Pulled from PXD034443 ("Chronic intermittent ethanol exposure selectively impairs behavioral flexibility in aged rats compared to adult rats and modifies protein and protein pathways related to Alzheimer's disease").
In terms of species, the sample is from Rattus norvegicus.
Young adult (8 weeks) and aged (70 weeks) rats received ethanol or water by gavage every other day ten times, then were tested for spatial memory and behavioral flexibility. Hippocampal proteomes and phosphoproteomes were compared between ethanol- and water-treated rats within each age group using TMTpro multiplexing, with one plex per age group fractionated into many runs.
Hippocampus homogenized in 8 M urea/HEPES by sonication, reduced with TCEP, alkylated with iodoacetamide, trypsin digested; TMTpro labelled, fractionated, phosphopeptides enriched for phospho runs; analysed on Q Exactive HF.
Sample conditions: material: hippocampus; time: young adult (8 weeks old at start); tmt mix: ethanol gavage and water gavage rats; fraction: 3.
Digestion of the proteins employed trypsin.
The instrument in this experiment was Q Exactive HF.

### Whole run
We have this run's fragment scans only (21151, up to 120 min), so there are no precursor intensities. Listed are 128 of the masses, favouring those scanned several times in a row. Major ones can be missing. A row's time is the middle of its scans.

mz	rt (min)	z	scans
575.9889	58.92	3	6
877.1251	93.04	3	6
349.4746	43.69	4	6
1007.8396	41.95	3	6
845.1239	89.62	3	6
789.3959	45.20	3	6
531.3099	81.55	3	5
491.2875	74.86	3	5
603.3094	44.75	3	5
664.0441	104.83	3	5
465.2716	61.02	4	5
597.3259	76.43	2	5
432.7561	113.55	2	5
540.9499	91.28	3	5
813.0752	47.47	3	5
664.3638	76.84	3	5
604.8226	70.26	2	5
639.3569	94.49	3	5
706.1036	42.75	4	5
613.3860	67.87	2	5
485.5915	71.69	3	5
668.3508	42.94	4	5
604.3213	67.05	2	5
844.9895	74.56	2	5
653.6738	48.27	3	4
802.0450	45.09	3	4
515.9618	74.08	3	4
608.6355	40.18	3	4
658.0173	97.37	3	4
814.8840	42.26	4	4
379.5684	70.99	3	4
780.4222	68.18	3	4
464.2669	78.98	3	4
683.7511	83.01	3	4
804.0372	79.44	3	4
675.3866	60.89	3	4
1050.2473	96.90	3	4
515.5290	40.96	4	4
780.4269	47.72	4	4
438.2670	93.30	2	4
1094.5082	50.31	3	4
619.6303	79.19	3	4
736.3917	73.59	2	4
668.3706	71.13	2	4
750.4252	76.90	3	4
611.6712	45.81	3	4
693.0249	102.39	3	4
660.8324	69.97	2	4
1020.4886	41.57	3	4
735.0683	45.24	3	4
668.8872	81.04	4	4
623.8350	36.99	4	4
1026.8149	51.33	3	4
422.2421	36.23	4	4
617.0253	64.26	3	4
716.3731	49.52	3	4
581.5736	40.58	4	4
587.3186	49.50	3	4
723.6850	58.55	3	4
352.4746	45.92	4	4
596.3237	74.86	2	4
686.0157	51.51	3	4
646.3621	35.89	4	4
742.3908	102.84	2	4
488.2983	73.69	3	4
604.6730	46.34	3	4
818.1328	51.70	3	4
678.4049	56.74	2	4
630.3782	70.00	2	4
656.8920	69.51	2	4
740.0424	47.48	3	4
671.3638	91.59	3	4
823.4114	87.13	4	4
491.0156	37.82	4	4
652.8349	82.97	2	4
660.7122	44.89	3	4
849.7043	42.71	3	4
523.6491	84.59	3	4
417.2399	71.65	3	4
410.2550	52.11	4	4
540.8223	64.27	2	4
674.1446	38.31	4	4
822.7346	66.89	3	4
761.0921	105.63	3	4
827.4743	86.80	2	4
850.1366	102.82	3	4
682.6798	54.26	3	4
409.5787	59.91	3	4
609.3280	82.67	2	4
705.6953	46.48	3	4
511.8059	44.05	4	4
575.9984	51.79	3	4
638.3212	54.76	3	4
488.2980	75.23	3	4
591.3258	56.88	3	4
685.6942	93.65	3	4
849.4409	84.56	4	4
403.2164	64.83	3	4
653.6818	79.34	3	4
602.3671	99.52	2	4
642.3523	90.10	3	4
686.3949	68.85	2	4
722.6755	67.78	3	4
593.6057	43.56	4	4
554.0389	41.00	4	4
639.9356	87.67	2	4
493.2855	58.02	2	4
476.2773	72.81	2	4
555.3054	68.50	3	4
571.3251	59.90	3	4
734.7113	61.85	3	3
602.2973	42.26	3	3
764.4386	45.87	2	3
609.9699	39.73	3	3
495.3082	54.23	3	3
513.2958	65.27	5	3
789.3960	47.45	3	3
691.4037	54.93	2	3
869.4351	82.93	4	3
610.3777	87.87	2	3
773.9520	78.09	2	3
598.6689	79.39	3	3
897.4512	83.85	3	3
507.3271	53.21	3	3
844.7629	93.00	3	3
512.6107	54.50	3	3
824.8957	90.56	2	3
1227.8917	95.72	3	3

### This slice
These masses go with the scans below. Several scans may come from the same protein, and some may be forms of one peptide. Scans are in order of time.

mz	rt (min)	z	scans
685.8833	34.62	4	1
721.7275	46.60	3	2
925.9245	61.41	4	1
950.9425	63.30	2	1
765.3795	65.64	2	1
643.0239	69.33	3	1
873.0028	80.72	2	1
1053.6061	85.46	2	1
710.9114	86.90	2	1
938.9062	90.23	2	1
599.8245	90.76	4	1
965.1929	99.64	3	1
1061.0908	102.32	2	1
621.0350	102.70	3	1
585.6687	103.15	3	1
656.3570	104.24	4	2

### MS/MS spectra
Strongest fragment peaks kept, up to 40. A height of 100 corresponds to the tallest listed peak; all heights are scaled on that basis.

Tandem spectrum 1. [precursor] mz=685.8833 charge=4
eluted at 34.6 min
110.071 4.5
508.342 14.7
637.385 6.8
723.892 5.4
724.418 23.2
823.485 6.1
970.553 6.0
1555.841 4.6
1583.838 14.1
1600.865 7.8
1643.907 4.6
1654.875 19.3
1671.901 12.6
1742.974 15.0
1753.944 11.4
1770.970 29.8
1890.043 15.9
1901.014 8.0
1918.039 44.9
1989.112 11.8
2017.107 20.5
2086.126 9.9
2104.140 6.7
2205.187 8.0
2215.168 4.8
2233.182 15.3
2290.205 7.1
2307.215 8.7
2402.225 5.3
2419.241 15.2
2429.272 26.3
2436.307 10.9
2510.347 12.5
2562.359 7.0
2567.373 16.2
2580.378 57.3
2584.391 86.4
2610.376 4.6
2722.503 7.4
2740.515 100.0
What each peak is: 508.342 y2 | 637.385 y3 | 724.418 y4 | 823.485 y5 | 970.553 y6 | 1600.865 b11 | 1671.901 b12 | 1770.970 b13 | 1918.039 b14 | 2017.107 b15 | 2104.140 b16 | 2233.182 b17 | 2290.205 b18 | 723.892 b10-NH3^2 | 1583.838 b11-NH3 | 1654.875 b12-NH3 | 1753.944 b13-NH3 | 1901.014 b14-NH3 | 2086.126 b16-H2O | 2215.168 b17-H2O | 1643.907 a12 | 1742.974 a13 | 1890.043 a14 | 1989.112 a15 | 2205.187 a17 | 2740.515 precursor | 110.071 Imm-H
Proposed sequence: [TMTpro]-ERPHEGTRPVHAVFVSEGK[TMTpro]
ID confidence: probable, 90%
Protein: Coronin-1A (Coro1a, Q91ZN1)

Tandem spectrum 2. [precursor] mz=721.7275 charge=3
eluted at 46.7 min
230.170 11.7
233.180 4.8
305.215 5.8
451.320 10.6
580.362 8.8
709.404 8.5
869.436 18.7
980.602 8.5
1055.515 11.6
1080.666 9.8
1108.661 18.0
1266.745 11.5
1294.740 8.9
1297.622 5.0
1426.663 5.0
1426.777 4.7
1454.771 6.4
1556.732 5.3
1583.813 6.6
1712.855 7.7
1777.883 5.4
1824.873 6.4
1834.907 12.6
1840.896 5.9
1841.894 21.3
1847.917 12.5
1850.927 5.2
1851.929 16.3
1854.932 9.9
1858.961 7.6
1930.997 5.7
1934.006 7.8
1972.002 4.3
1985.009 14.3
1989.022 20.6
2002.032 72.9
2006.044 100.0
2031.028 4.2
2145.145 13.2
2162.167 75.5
What each peak is: 451.320 y1 | 580.362 y2 | 709.404 y3 | 869.436 y4 | 1055.515 y5 | 1297.622 y7 | 1426.663 y8 | 980.602 b3 | 1108.661 b4 | 1294.740 b5 | 1454.771 b6 | 1583.813 b7 | 1712.855 b8 | 1080.666 a4 | 1266.745 a5 | 1426.777 a6 | 305.215 tag ion
Proposed sequence: [TMTpro]-K[TMTpro]ENQWC[Carbamidomethyl]EEK[TMTpro]
ID confidence: confident, 99%
Protein: S-phase kinase-associated protein 1 (Skp1, Q6PEC4)

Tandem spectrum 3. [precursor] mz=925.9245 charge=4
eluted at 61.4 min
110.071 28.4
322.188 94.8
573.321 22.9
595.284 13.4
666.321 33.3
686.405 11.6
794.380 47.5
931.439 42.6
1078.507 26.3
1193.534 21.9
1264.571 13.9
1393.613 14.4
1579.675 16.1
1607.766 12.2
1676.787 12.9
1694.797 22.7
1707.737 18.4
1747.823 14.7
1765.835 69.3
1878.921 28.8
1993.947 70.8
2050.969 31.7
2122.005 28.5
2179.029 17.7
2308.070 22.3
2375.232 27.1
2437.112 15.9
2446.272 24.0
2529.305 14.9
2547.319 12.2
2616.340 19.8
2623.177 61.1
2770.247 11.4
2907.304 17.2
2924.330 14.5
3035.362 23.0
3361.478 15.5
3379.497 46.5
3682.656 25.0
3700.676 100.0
What each peak is: 322.188 y2 | 595.284 y5 | 666.321 y6 | 794.380 y7 | 931.439 y8 | 1078.507 y9 | 1193.534 y10 | 1264.571 y11 | 1393.613 y12 | 1579.675 y14 | 1707.737 y16 | 1607.766 b11 | 1694.797 b12 | 1765.835 b13 | 1878.921 b14 | 1993.947 b15 | 2050.969 b16 | 2122.005 b17 | 2179.029 b18 | 2308.070 b19 | 2437.112 b20 | 2623.177 b22 | 2770.247 b23 | 2907.304 b24 | 3035.362 b25 | 3379.497 b29 | 1676.787 b12-H2O | 1747.823 b13-H2O | 3361.478 b29-H2O | 3700.676 precursor | 110.071 Imm-H
Proposed sequence: [TMTpro]-TMTNERPEENTSAIDGAGEEADFHQASADFR
ID confidence: confident, 99%
Protein: HECT-type E3 ubiquitin transferase (Hecw2, D4ADD3)

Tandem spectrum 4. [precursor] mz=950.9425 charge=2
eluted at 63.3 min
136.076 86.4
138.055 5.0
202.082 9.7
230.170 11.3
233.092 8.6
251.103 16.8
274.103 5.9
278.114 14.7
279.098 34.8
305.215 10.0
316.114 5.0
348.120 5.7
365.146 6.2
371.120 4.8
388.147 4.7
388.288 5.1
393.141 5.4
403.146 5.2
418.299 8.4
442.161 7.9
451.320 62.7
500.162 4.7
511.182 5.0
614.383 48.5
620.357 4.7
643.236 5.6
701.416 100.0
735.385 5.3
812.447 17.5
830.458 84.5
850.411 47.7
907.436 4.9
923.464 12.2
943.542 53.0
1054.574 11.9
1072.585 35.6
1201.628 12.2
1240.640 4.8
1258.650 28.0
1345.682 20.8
What each peak is: 451.320 y1 | 614.383 y2 | 701.416 y3 | 830.458 y4 | 943.542 y5 | 1072.585 y6 | 1201.628 y7 | 1258.650 y8 | 1345.682 y9 | 279.098 b2 | 442.161 b3 | 643.236 b5 | 812.447 y4-H2O | 1054.574 y6-H2O | 1240.640 y8-H2O | 251.103 a2 | 202.082 internal-NS | 274.103 internal-SGE | 278.114 internal-YN | 316.114 internal-GEE | 365.146 internal-YNS | 388.147 internal-NSGE | 393.141 internal-DYN | 403.146 internal-SGEE | 136.076 Imm-Y | 305.215 tag ion
Proposed sequence: YDYNSGEELESYK[TMTpro]
ID confidence: confident, 99%
Protein: Serine-threonine kinase receptor-associated protein (Strap, Q5XIG8)

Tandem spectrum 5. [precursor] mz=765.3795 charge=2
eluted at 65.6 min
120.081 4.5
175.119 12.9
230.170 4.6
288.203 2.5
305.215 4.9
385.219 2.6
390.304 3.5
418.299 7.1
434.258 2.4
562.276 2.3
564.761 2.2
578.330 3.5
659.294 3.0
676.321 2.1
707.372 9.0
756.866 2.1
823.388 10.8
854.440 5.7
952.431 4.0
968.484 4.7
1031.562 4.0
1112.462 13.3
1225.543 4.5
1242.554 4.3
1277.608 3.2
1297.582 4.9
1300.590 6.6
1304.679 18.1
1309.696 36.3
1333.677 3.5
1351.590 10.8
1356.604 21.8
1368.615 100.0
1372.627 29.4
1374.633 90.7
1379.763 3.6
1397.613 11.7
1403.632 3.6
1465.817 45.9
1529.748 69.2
What each peak is: 175.119 y1 | 288.203 y2 | 562.276 y4 | 676.321 y5 | 823.388 y6 | 952.431 y7 | 1112.462 y8 | 418.299 b1 | 578.330 b2 | 707.372 b3 | 854.440 b4 | 968.484 b5 | 1242.554 b7 | 385.219 y3-NH3 | 659.294 y5-NH3 | 390.304 a1 | 756.866 precursor-NH3^2 | 1529.748 precursor | 120.081 Imm-F | 305.215 tag ion
Proposed sequence: [TMTpro]-LC[Carbamidomethyl]EFNC[Carbamidomethyl]NIR
ID confidence: confident, 99%
Protein: Vacuolar protein sorting-associated protein 16 homolog (Vps16, A6HQ90)

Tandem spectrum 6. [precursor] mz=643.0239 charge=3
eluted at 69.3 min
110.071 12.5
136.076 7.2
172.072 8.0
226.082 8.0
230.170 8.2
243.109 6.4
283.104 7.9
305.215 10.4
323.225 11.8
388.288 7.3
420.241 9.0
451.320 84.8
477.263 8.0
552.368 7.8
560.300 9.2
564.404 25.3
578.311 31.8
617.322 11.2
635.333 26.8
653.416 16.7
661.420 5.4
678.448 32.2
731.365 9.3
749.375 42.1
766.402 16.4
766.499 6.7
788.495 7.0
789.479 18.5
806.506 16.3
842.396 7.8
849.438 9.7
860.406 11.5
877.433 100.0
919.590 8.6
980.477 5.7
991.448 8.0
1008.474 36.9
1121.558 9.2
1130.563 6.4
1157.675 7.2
What each peak is: 451.320 y1 | 564.404 y2 | 678.448 y3 | 806.506 y4 | 919.590 y5 | 420.241 b1 | 477.263 b2 | 578.311 b3 | 635.333 b4 | 749.375 b5 | 877.433 b6 | 1008.474 b7 | 1121.558 b8 | 661.420 y3-NH3 | 788.495 y4-H2O | 789.479 y4-NH3 | 560.300 b3-H2O | 617.322 b4-H2O | 731.365 b5-H2O | 860.406 b6-NH3 | 991.448 b7-NH3 | 849.438 a6 | 980.477 a7 | 172.072 internal-GN | 243.109 internal-NQ | 305.215 tag ion
Proposed sequence: [TMTpro]-DGTGNQMLQNIK[TMTpro]
ID confidence: confident, 99%
Protein: Vacuolar protein sorting 13 homolog A (Vps13a, A0ABK0LDG7)

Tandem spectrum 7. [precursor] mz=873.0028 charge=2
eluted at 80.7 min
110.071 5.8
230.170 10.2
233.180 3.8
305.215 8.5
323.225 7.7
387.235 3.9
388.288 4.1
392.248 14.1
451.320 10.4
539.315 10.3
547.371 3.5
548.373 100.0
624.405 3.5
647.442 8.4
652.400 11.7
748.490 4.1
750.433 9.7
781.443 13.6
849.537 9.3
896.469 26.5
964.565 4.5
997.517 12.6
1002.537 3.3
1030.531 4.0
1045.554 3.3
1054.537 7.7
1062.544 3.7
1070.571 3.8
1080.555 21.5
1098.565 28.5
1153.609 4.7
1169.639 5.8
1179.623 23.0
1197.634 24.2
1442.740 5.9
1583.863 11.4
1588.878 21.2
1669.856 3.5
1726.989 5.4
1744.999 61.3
What each peak is: 451.320 y1 | 548.373 y2 | 647.442 y3 | 748.490 y4 | 849.537 y5 | 964.565 y6 | 392.248 b1 | 539.315 b2 | 652.400 b3 | 781.443 b4 | 896.469 b5 | 997.517 b6 | 1098.565 b7 | 1197.634 b8 | 1080.555 b7-H2O | 1179.623 b8-H2O | 624.405 a3 | 1070.571 a7 | 1169.639 a8 | 1744.999 precursor | 305.215 tag ion
Proposed sequence: [TMTpro]-SFLEDTTVPK[TMTpro]
ID confidence: confident, 99%
Protein: Rab-like protein 6 (Rabl6, A6JT87)

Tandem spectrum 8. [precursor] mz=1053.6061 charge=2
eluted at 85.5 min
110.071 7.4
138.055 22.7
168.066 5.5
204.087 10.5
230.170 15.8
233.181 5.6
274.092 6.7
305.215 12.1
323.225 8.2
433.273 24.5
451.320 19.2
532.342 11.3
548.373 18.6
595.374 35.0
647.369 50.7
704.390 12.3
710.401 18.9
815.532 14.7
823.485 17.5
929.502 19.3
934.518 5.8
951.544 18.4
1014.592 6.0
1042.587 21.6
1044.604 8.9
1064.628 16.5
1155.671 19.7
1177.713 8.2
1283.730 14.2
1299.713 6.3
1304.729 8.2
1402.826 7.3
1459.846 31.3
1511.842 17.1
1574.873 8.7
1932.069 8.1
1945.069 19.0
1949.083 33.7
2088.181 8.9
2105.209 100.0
What each peak is: 451.320 y1 | 595.374 y3 | 710.401 y4 | 823.485 y5 | 951.544 y6 | 1064.628 y7 | 1177.713 y8 | 1402.826 y10 | 1459.846 y11 | 1574.873 y12 | 433.273 b1 | 532.342 b2 | 647.369 b3 | 704.390 b4 | 929.502 b6 | 1042.587 b7 | 1155.671 b8 | 1283.730 b9 | 1511.842 b11 | 934.518 y6-NH3 | 1014.592 a7 | 1044.604 precursor-H2O^2 | 305.215 tag ion
Proposed sequence: [TMTpro]-QVDGPQLLQLDGSK[TMTpro]
ID confidence: confident, 99%
Protein: Sterile alpha motif domain-containing protein 14 (Samd14, Q5BJU3)

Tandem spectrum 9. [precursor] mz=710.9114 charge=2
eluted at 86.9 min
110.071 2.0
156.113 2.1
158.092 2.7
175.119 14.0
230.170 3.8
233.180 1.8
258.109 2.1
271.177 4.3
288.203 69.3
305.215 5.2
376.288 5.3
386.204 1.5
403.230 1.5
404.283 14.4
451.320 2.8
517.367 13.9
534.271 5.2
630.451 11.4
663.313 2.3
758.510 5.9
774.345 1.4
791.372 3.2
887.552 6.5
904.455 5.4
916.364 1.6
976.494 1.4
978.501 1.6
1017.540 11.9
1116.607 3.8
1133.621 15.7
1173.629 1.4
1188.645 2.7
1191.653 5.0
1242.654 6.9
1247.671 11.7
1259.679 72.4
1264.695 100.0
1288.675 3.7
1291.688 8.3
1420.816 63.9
What each peak is: 175.119 y1 | 288.203 y2 | 403.230 y3 | 534.271 y4 | 663.313 y5 | 791.372 y6 | 904.455 y7 | 1017.540 y8 | 404.283 b1 | 517.367 b2 | 630.451 b3 | 758.510 b4 | 887.552 b5 | 1133.621 b7 | 158.092 y1-NH3 | 271.177 y2-NH3 | 386.204 y3-NH3 | 774.345 y6-NH3 | 376.288 a1 | 1420.816 precursor | 305.215 tag ion
Proposed sequence: [TMTpro]-VLIQEMDLR
ID confidence: confident, 99%
Protein: Vacuolar protein sorting 13 homolog A (Vps13a, A0ABK0LDG7)

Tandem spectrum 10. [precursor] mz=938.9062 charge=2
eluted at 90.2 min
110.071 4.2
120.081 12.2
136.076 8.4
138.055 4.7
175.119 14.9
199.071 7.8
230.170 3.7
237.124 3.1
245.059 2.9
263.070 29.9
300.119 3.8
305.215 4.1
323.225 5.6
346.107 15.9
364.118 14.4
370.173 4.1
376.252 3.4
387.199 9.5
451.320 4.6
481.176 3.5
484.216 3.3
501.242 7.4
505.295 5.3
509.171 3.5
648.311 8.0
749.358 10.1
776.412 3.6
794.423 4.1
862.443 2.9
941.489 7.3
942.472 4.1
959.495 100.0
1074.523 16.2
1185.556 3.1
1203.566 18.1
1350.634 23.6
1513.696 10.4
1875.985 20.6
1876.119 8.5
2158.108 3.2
What each peak is: 175.119 y1 | 387.199 y3 | 501.242 y4 | 648.311 y5 | 749.358 y6 | 862.443 y7 | 959.495 y8 | 1074.523 y9 | 1203.566 y10 | 1350.634 y11 | 1513.696 y12 | 263.070 b2 | 364.118 b3 | 370.173 y3-NH3 | 484.216 y4-NH3 | 941.489 y8-H2O | 942.472 y8-NH3 | 1185.556 y10-H2O | 199.071 b2-CH4SO | 245.059 b2-H2O | 300.119 b3-CH4SO | 346.107 b3-H2O | 509.171 b4-H2O | 120.081 Imm-F | 136.076 Imm-Y
Proposed sequence: M[Oxidation]DTYFEDPLTFNPDR
ID confidence: confident, 99%
Protein: Cytochrome P450, family 46, subfamily a, polypeptide 1 (Cyp46a1, A0ABK0LFA2)

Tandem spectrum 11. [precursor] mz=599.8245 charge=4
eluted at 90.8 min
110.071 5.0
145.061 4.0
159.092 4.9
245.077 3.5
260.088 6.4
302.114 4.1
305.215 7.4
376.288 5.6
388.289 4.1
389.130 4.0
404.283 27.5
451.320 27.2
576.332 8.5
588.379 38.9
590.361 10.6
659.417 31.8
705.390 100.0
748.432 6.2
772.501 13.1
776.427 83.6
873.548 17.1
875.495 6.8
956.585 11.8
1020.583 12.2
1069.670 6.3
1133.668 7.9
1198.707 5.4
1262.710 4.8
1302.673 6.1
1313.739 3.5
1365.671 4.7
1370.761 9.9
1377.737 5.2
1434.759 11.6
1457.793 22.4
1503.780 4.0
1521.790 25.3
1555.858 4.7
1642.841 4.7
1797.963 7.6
What each peak is: 451.320 y1 | 588.379 y2 | 659.417 y3 | 772.501 y4 | 873.548 y5 | 1020.583 y6 | 1133.668 y7 | 1262.710 y8 | 1377.737 y9 | 1434.759 y10 | 1521.790 y11 | 404.283 b1 | 590.361 b2 | 705.390 b3 | 776.427 b4 | 875.495 b5 | 956.585 y6-CH4SO | 1069.670 y7-CH4SO | 1198.707 y8-CH4SO | 1313.739 y9-CH4SO | 1370.761 y10-CH4SO | 1457.793 y11-CH4SO | 1503.780 y11-H2O | 376.288 a1 | 748.432 a4 | 145.061 internal-SG | 245.077 internal-DE | 260.088 internal-SGD | 302.114 internal-WD | 389.130 internal-SGDE | 110.071 Imm-H | 159.092 Imm-W | 305.215 tag ion
Proposed sequence: [TMTpro]-VWDAVSGDELM[Oxidation]TLAHK[TMTpro]
ID confidence: confident, 99%
Protein: Serine-threonine kinase receptor-associated protein (Strap, Q5XIG8)

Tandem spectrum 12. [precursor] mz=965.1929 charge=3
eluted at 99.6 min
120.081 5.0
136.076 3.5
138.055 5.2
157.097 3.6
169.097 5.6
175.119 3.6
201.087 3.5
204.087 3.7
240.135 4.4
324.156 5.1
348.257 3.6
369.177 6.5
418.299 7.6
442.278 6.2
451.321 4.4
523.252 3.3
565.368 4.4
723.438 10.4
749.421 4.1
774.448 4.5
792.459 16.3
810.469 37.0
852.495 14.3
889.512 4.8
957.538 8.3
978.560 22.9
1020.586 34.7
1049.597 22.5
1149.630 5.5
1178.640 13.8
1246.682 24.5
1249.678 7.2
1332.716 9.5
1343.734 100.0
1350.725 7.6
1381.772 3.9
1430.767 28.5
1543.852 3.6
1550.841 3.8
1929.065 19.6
What each peak is: 175.119 y1 | 442.278 y4 | 852.495 y8 | 1020.586 y10 | 1149.630 y11 | 1246.682 y12 | 1343.734 y13 | 1430.767 y14 | 1543.852 y15 | 418.299 b1 | 565.368 b2 | 723.438 b4 | 810.469 b5 | 978.560 b7 | 1049.597 b8 | 1178.640 b9 | 1249.678 b10 | 1350.725 b11 | 1550.841 b13 | 792.459 b5-H2O | 889.512 b6-H2O | 1332.716 b11-H2O | 169.097 internal-PA | 201.087 internal-AE | 240.135 internal-PAA | 324.156 internal-PPE | 369.177 internal-PAAE | 120.081 Imm-F
Proposed sequence: [TMTpro]-LFGTSPAAEATISPPEPAPALEAPVR
ID confidence: confident, 99%
Protein: Rab-like protein 6 (Rabl6, A6JT87)

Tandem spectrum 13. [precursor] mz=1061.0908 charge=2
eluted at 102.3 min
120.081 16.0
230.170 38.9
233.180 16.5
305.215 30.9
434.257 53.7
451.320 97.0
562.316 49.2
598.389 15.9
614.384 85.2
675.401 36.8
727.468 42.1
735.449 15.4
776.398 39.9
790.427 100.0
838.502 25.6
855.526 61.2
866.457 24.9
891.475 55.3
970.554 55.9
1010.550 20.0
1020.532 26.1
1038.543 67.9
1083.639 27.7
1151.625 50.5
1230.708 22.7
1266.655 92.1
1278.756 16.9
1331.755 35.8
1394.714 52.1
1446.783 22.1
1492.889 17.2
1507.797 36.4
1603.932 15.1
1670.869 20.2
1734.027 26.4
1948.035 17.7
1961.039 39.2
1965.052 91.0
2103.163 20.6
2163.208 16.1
What each peak is: 451.320 y1 | 614.384 y2 | 727.468 y3 | 855.526 y4 | 970.554 y5 | 1083.639 y6 | 1230.708 y7 | 1331.755 y8 | 1446.783 y9 | 434.257 b1 | 562.316 b2 | 675.401 b3 | 790.427 b4 | 891.475 b5 | 1038.543 b6 | 1151.625 b7 | 1266.655 b8 | 1394.714 b9 | 1507.797 b10 | 1670.869 b11 | 838.502 y4-NH3 | 1020.532 b6-H2O | 1010.550 a6 | 120.081 Imm-F | 305.215 tag ion
Proposed sequence: [TMTpro]-EQLDTFIDQLYK[TMTpro]
ID confidence: confident, 99%
Protein: Protein-lysine N-trimethyltransferase SMYD5 (Smyd5, D3ZII8)

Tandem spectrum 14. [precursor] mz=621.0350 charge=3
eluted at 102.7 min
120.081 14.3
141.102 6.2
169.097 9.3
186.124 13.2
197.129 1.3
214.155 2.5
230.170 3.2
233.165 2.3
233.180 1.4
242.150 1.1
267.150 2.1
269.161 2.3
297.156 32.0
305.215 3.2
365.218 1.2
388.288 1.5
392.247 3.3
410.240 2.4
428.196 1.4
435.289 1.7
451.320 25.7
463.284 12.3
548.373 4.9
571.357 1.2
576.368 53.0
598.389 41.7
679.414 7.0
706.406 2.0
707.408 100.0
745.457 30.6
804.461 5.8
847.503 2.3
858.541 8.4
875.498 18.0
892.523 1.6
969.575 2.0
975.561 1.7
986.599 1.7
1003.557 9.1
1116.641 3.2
What each peak is: 451.320 y1 | 598.389 y2 | 745.457 y3 | 858.541 y4 | 986.599 y5 | 392.247 b1 | 463.284 b2 | 576.368 b3 | 707.408 b4 | 804.461 b5 | 875.498 b6 | 1003.557 b7 | 1116.641 b8 | 969.575 y5-NH3 | 435.289 a2 | 548.373 a3 | 679.414 a4 | 847.503 a6 | 975.561 a7 | 141.102 internal-PA-CO | 169.097 internal-PA | 214.155 internal-QL-CO | 242.150 internal-QL | 297.156 internal-PAQ | 410.240 internal-PAQL | 428.196 internal-MPAQ | 120.081 Imm-F | 305.215 tag ion
Proposed sequence: [TMTpro]-SALMPAQLFFK[TMTpro]
ID confidence: confident, 99%
Protein: Phosphatidylinositol 3-kinase catalytic subunit type 3 (Pik3c3, O88763)

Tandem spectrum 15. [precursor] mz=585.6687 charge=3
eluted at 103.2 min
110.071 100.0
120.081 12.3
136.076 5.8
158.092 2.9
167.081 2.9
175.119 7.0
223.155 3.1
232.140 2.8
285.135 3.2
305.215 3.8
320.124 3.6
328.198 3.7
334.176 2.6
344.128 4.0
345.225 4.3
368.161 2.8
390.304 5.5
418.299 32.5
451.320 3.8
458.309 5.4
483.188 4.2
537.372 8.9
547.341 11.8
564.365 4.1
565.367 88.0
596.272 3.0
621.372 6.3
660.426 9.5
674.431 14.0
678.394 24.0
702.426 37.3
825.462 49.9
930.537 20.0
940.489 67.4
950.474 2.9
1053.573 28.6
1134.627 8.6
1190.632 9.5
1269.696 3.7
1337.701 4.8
What each peak is: 175.119 y1 | 232.140 y2 | 345.225 y3 | 458.309 y4 | 621.372 y5 | 678.394 y6 | 825.462 y7 | 940.489 y8 | 1053.573 y9 | 1190.632 y10 | 1337.701 y11 | 418.299 b1 | 565.367 b2 | 702.426 b3 | 930.537 b5 | 1134.627 b7 | 158.092 y1-NH3 | 328.198 y3-NH3 | 390.304 a1 | 537.372 a2 | 674.431 a3 | 285.135 internal-FH | 320.124 internal-DFG | 334.176 internal-GYI | 368.161 internal-FGY | 483.188 internal-DFGY | 110.071 Imm-H | 120.081 Imm-F | 136.076 Imm-Y | 305.215 tag ion
Proposed sequence: [TMTpro]-LFHIDFGYILGR
ID confidence: confident, 99%
Protein: Phosphatidylinositol 3-kinase catalytic subunit type 3 (Pik3c3, O88763)

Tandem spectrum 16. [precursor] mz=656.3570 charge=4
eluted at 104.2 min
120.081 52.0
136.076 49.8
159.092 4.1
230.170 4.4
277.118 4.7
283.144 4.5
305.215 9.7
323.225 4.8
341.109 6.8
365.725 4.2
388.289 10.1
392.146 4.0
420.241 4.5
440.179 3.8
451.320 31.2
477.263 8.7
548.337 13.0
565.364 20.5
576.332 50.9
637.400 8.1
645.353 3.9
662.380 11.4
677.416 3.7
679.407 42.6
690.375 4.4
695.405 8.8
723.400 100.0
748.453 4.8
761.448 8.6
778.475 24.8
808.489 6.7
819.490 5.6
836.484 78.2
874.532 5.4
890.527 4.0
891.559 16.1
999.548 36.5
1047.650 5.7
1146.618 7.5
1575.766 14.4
What each peak is: 451.320 y1 | 565.364 y2 | 679.407 y3 | 778.475 y4 | 891.559 y5 | 1047.650 y7 | 420.241 b1 | 477.263 b2 | 576.332 b3 | 723.400 b4 | 836.484 b5 | 999.548 b6 | 1146.618 b7 | 1575.766 b11 | 662.380 y3-NH3 | 761.448 y4-NH3 | 874.532 y5-NH3 | 548.337 a3 | 695.405 a4 | 808.489 a5 | 277.118 internal-FE | 392.146 internal-FED | 440.179 internal-YFE | 120.081 Imm-F | 136.076 Imm-Y | 305.215 tag ion
Proposed sequence: [TMTpro]-DGVFLYFEDNAGVIVNNK[TMTpro]
ID confidence: confident, 99%
Protein: Large ribosomal subunit protein uL14 (Rpl23, P62832)

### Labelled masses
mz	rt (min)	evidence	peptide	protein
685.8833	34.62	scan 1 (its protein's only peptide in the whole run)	[TMTpro]-ERPHEGTRPVHAVFVSEGK[TMTpro]	Coro1a (rests on one peptide)
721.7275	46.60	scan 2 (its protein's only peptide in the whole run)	[TMTpro]-K[TMTpro]ENQWC[Carbamidomethyl]EEK[TMTpro]	Skp1 (rests on one peptide)
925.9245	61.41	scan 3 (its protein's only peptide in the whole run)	[TMTpro]-TMTNERPEENTSAIDGAGEEADFHQASADFR	Hecw2 (rests on one peptide)
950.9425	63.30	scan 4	YDYNSGEELESYK[TMTpro]	Strap
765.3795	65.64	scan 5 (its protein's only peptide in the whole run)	[TMTpro]-LC[Carbamidomethyl]EFNC[Carbamidomethyl]NIR	Vps16 (rests on one peptide)
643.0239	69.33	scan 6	[TMTpro]-DGTGNQMLQNIK[TMTpro]	Vps13a
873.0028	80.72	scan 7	[TMTpro]-SFLEDTTVPK[TMTpro]	Rabl6
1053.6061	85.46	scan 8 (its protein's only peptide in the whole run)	[TMTpro]-QVDGPQLLQLDGSK[TMTpro]	Samd14 (rests on one peptide)
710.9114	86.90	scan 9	[TMTpro]-VLIQEMDLR	Vps13a
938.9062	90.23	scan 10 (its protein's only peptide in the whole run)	M[Oxidation]DTYFEDPLTFNPDR	Cyp46a1 (rests on one peptide)
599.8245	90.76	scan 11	[TMTpro]-VWDAVSGDELM[Oxidation]TLAHK[TMTpro]	Strap
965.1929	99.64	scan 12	[TMTpro]-LFGTSPAAEATISPPEPAPALEAPVR	Rabl6
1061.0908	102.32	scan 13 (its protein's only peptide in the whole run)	[TMTpro]-EQLDTFIDQLYK[TMTpro]	Smyd5 (rests on one peptide)
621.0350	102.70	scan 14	[TMTpro]-SALMPAQLFFK[TMTpro]	Pik3c3
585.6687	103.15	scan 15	[TMTpro]-LFHIDFGYILGR	Pik3c3
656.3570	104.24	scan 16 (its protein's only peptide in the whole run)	[TMTpro]-DGVFLYFEDNAGVIVNNK[TMTpro]	Rpl23 (rests on one peptide)

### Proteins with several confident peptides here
- Scans 4 and 11: 2 peptides of Serine-threonine kinase receptor-associated protein (Strap, Q5XIG8). These scans cover residues 85-100 and 250-262 of its 350 residues.
- Scans 6 and 9: 2 peptides of Vacuolar protein sorting 13 homolog A (Vps13a, A0ABK0LDG7). These scans cover residues 2699-2707 and 3048-3059 of its 3078 residues.
- Scans 7 and 12: 2 peptides of Rab-like protein 6 (Rabl6, A6JT87). These scans cover residues 365-390 and 406-415 of its 731 residues.
- Scans 14 and 15: 2 peptides of Phosphatidylinositol 3-kinase catalytic subunit type 3 (Pik3c3, O88763). These scans cover residues 614-624 and 757-768 of its 887 residues.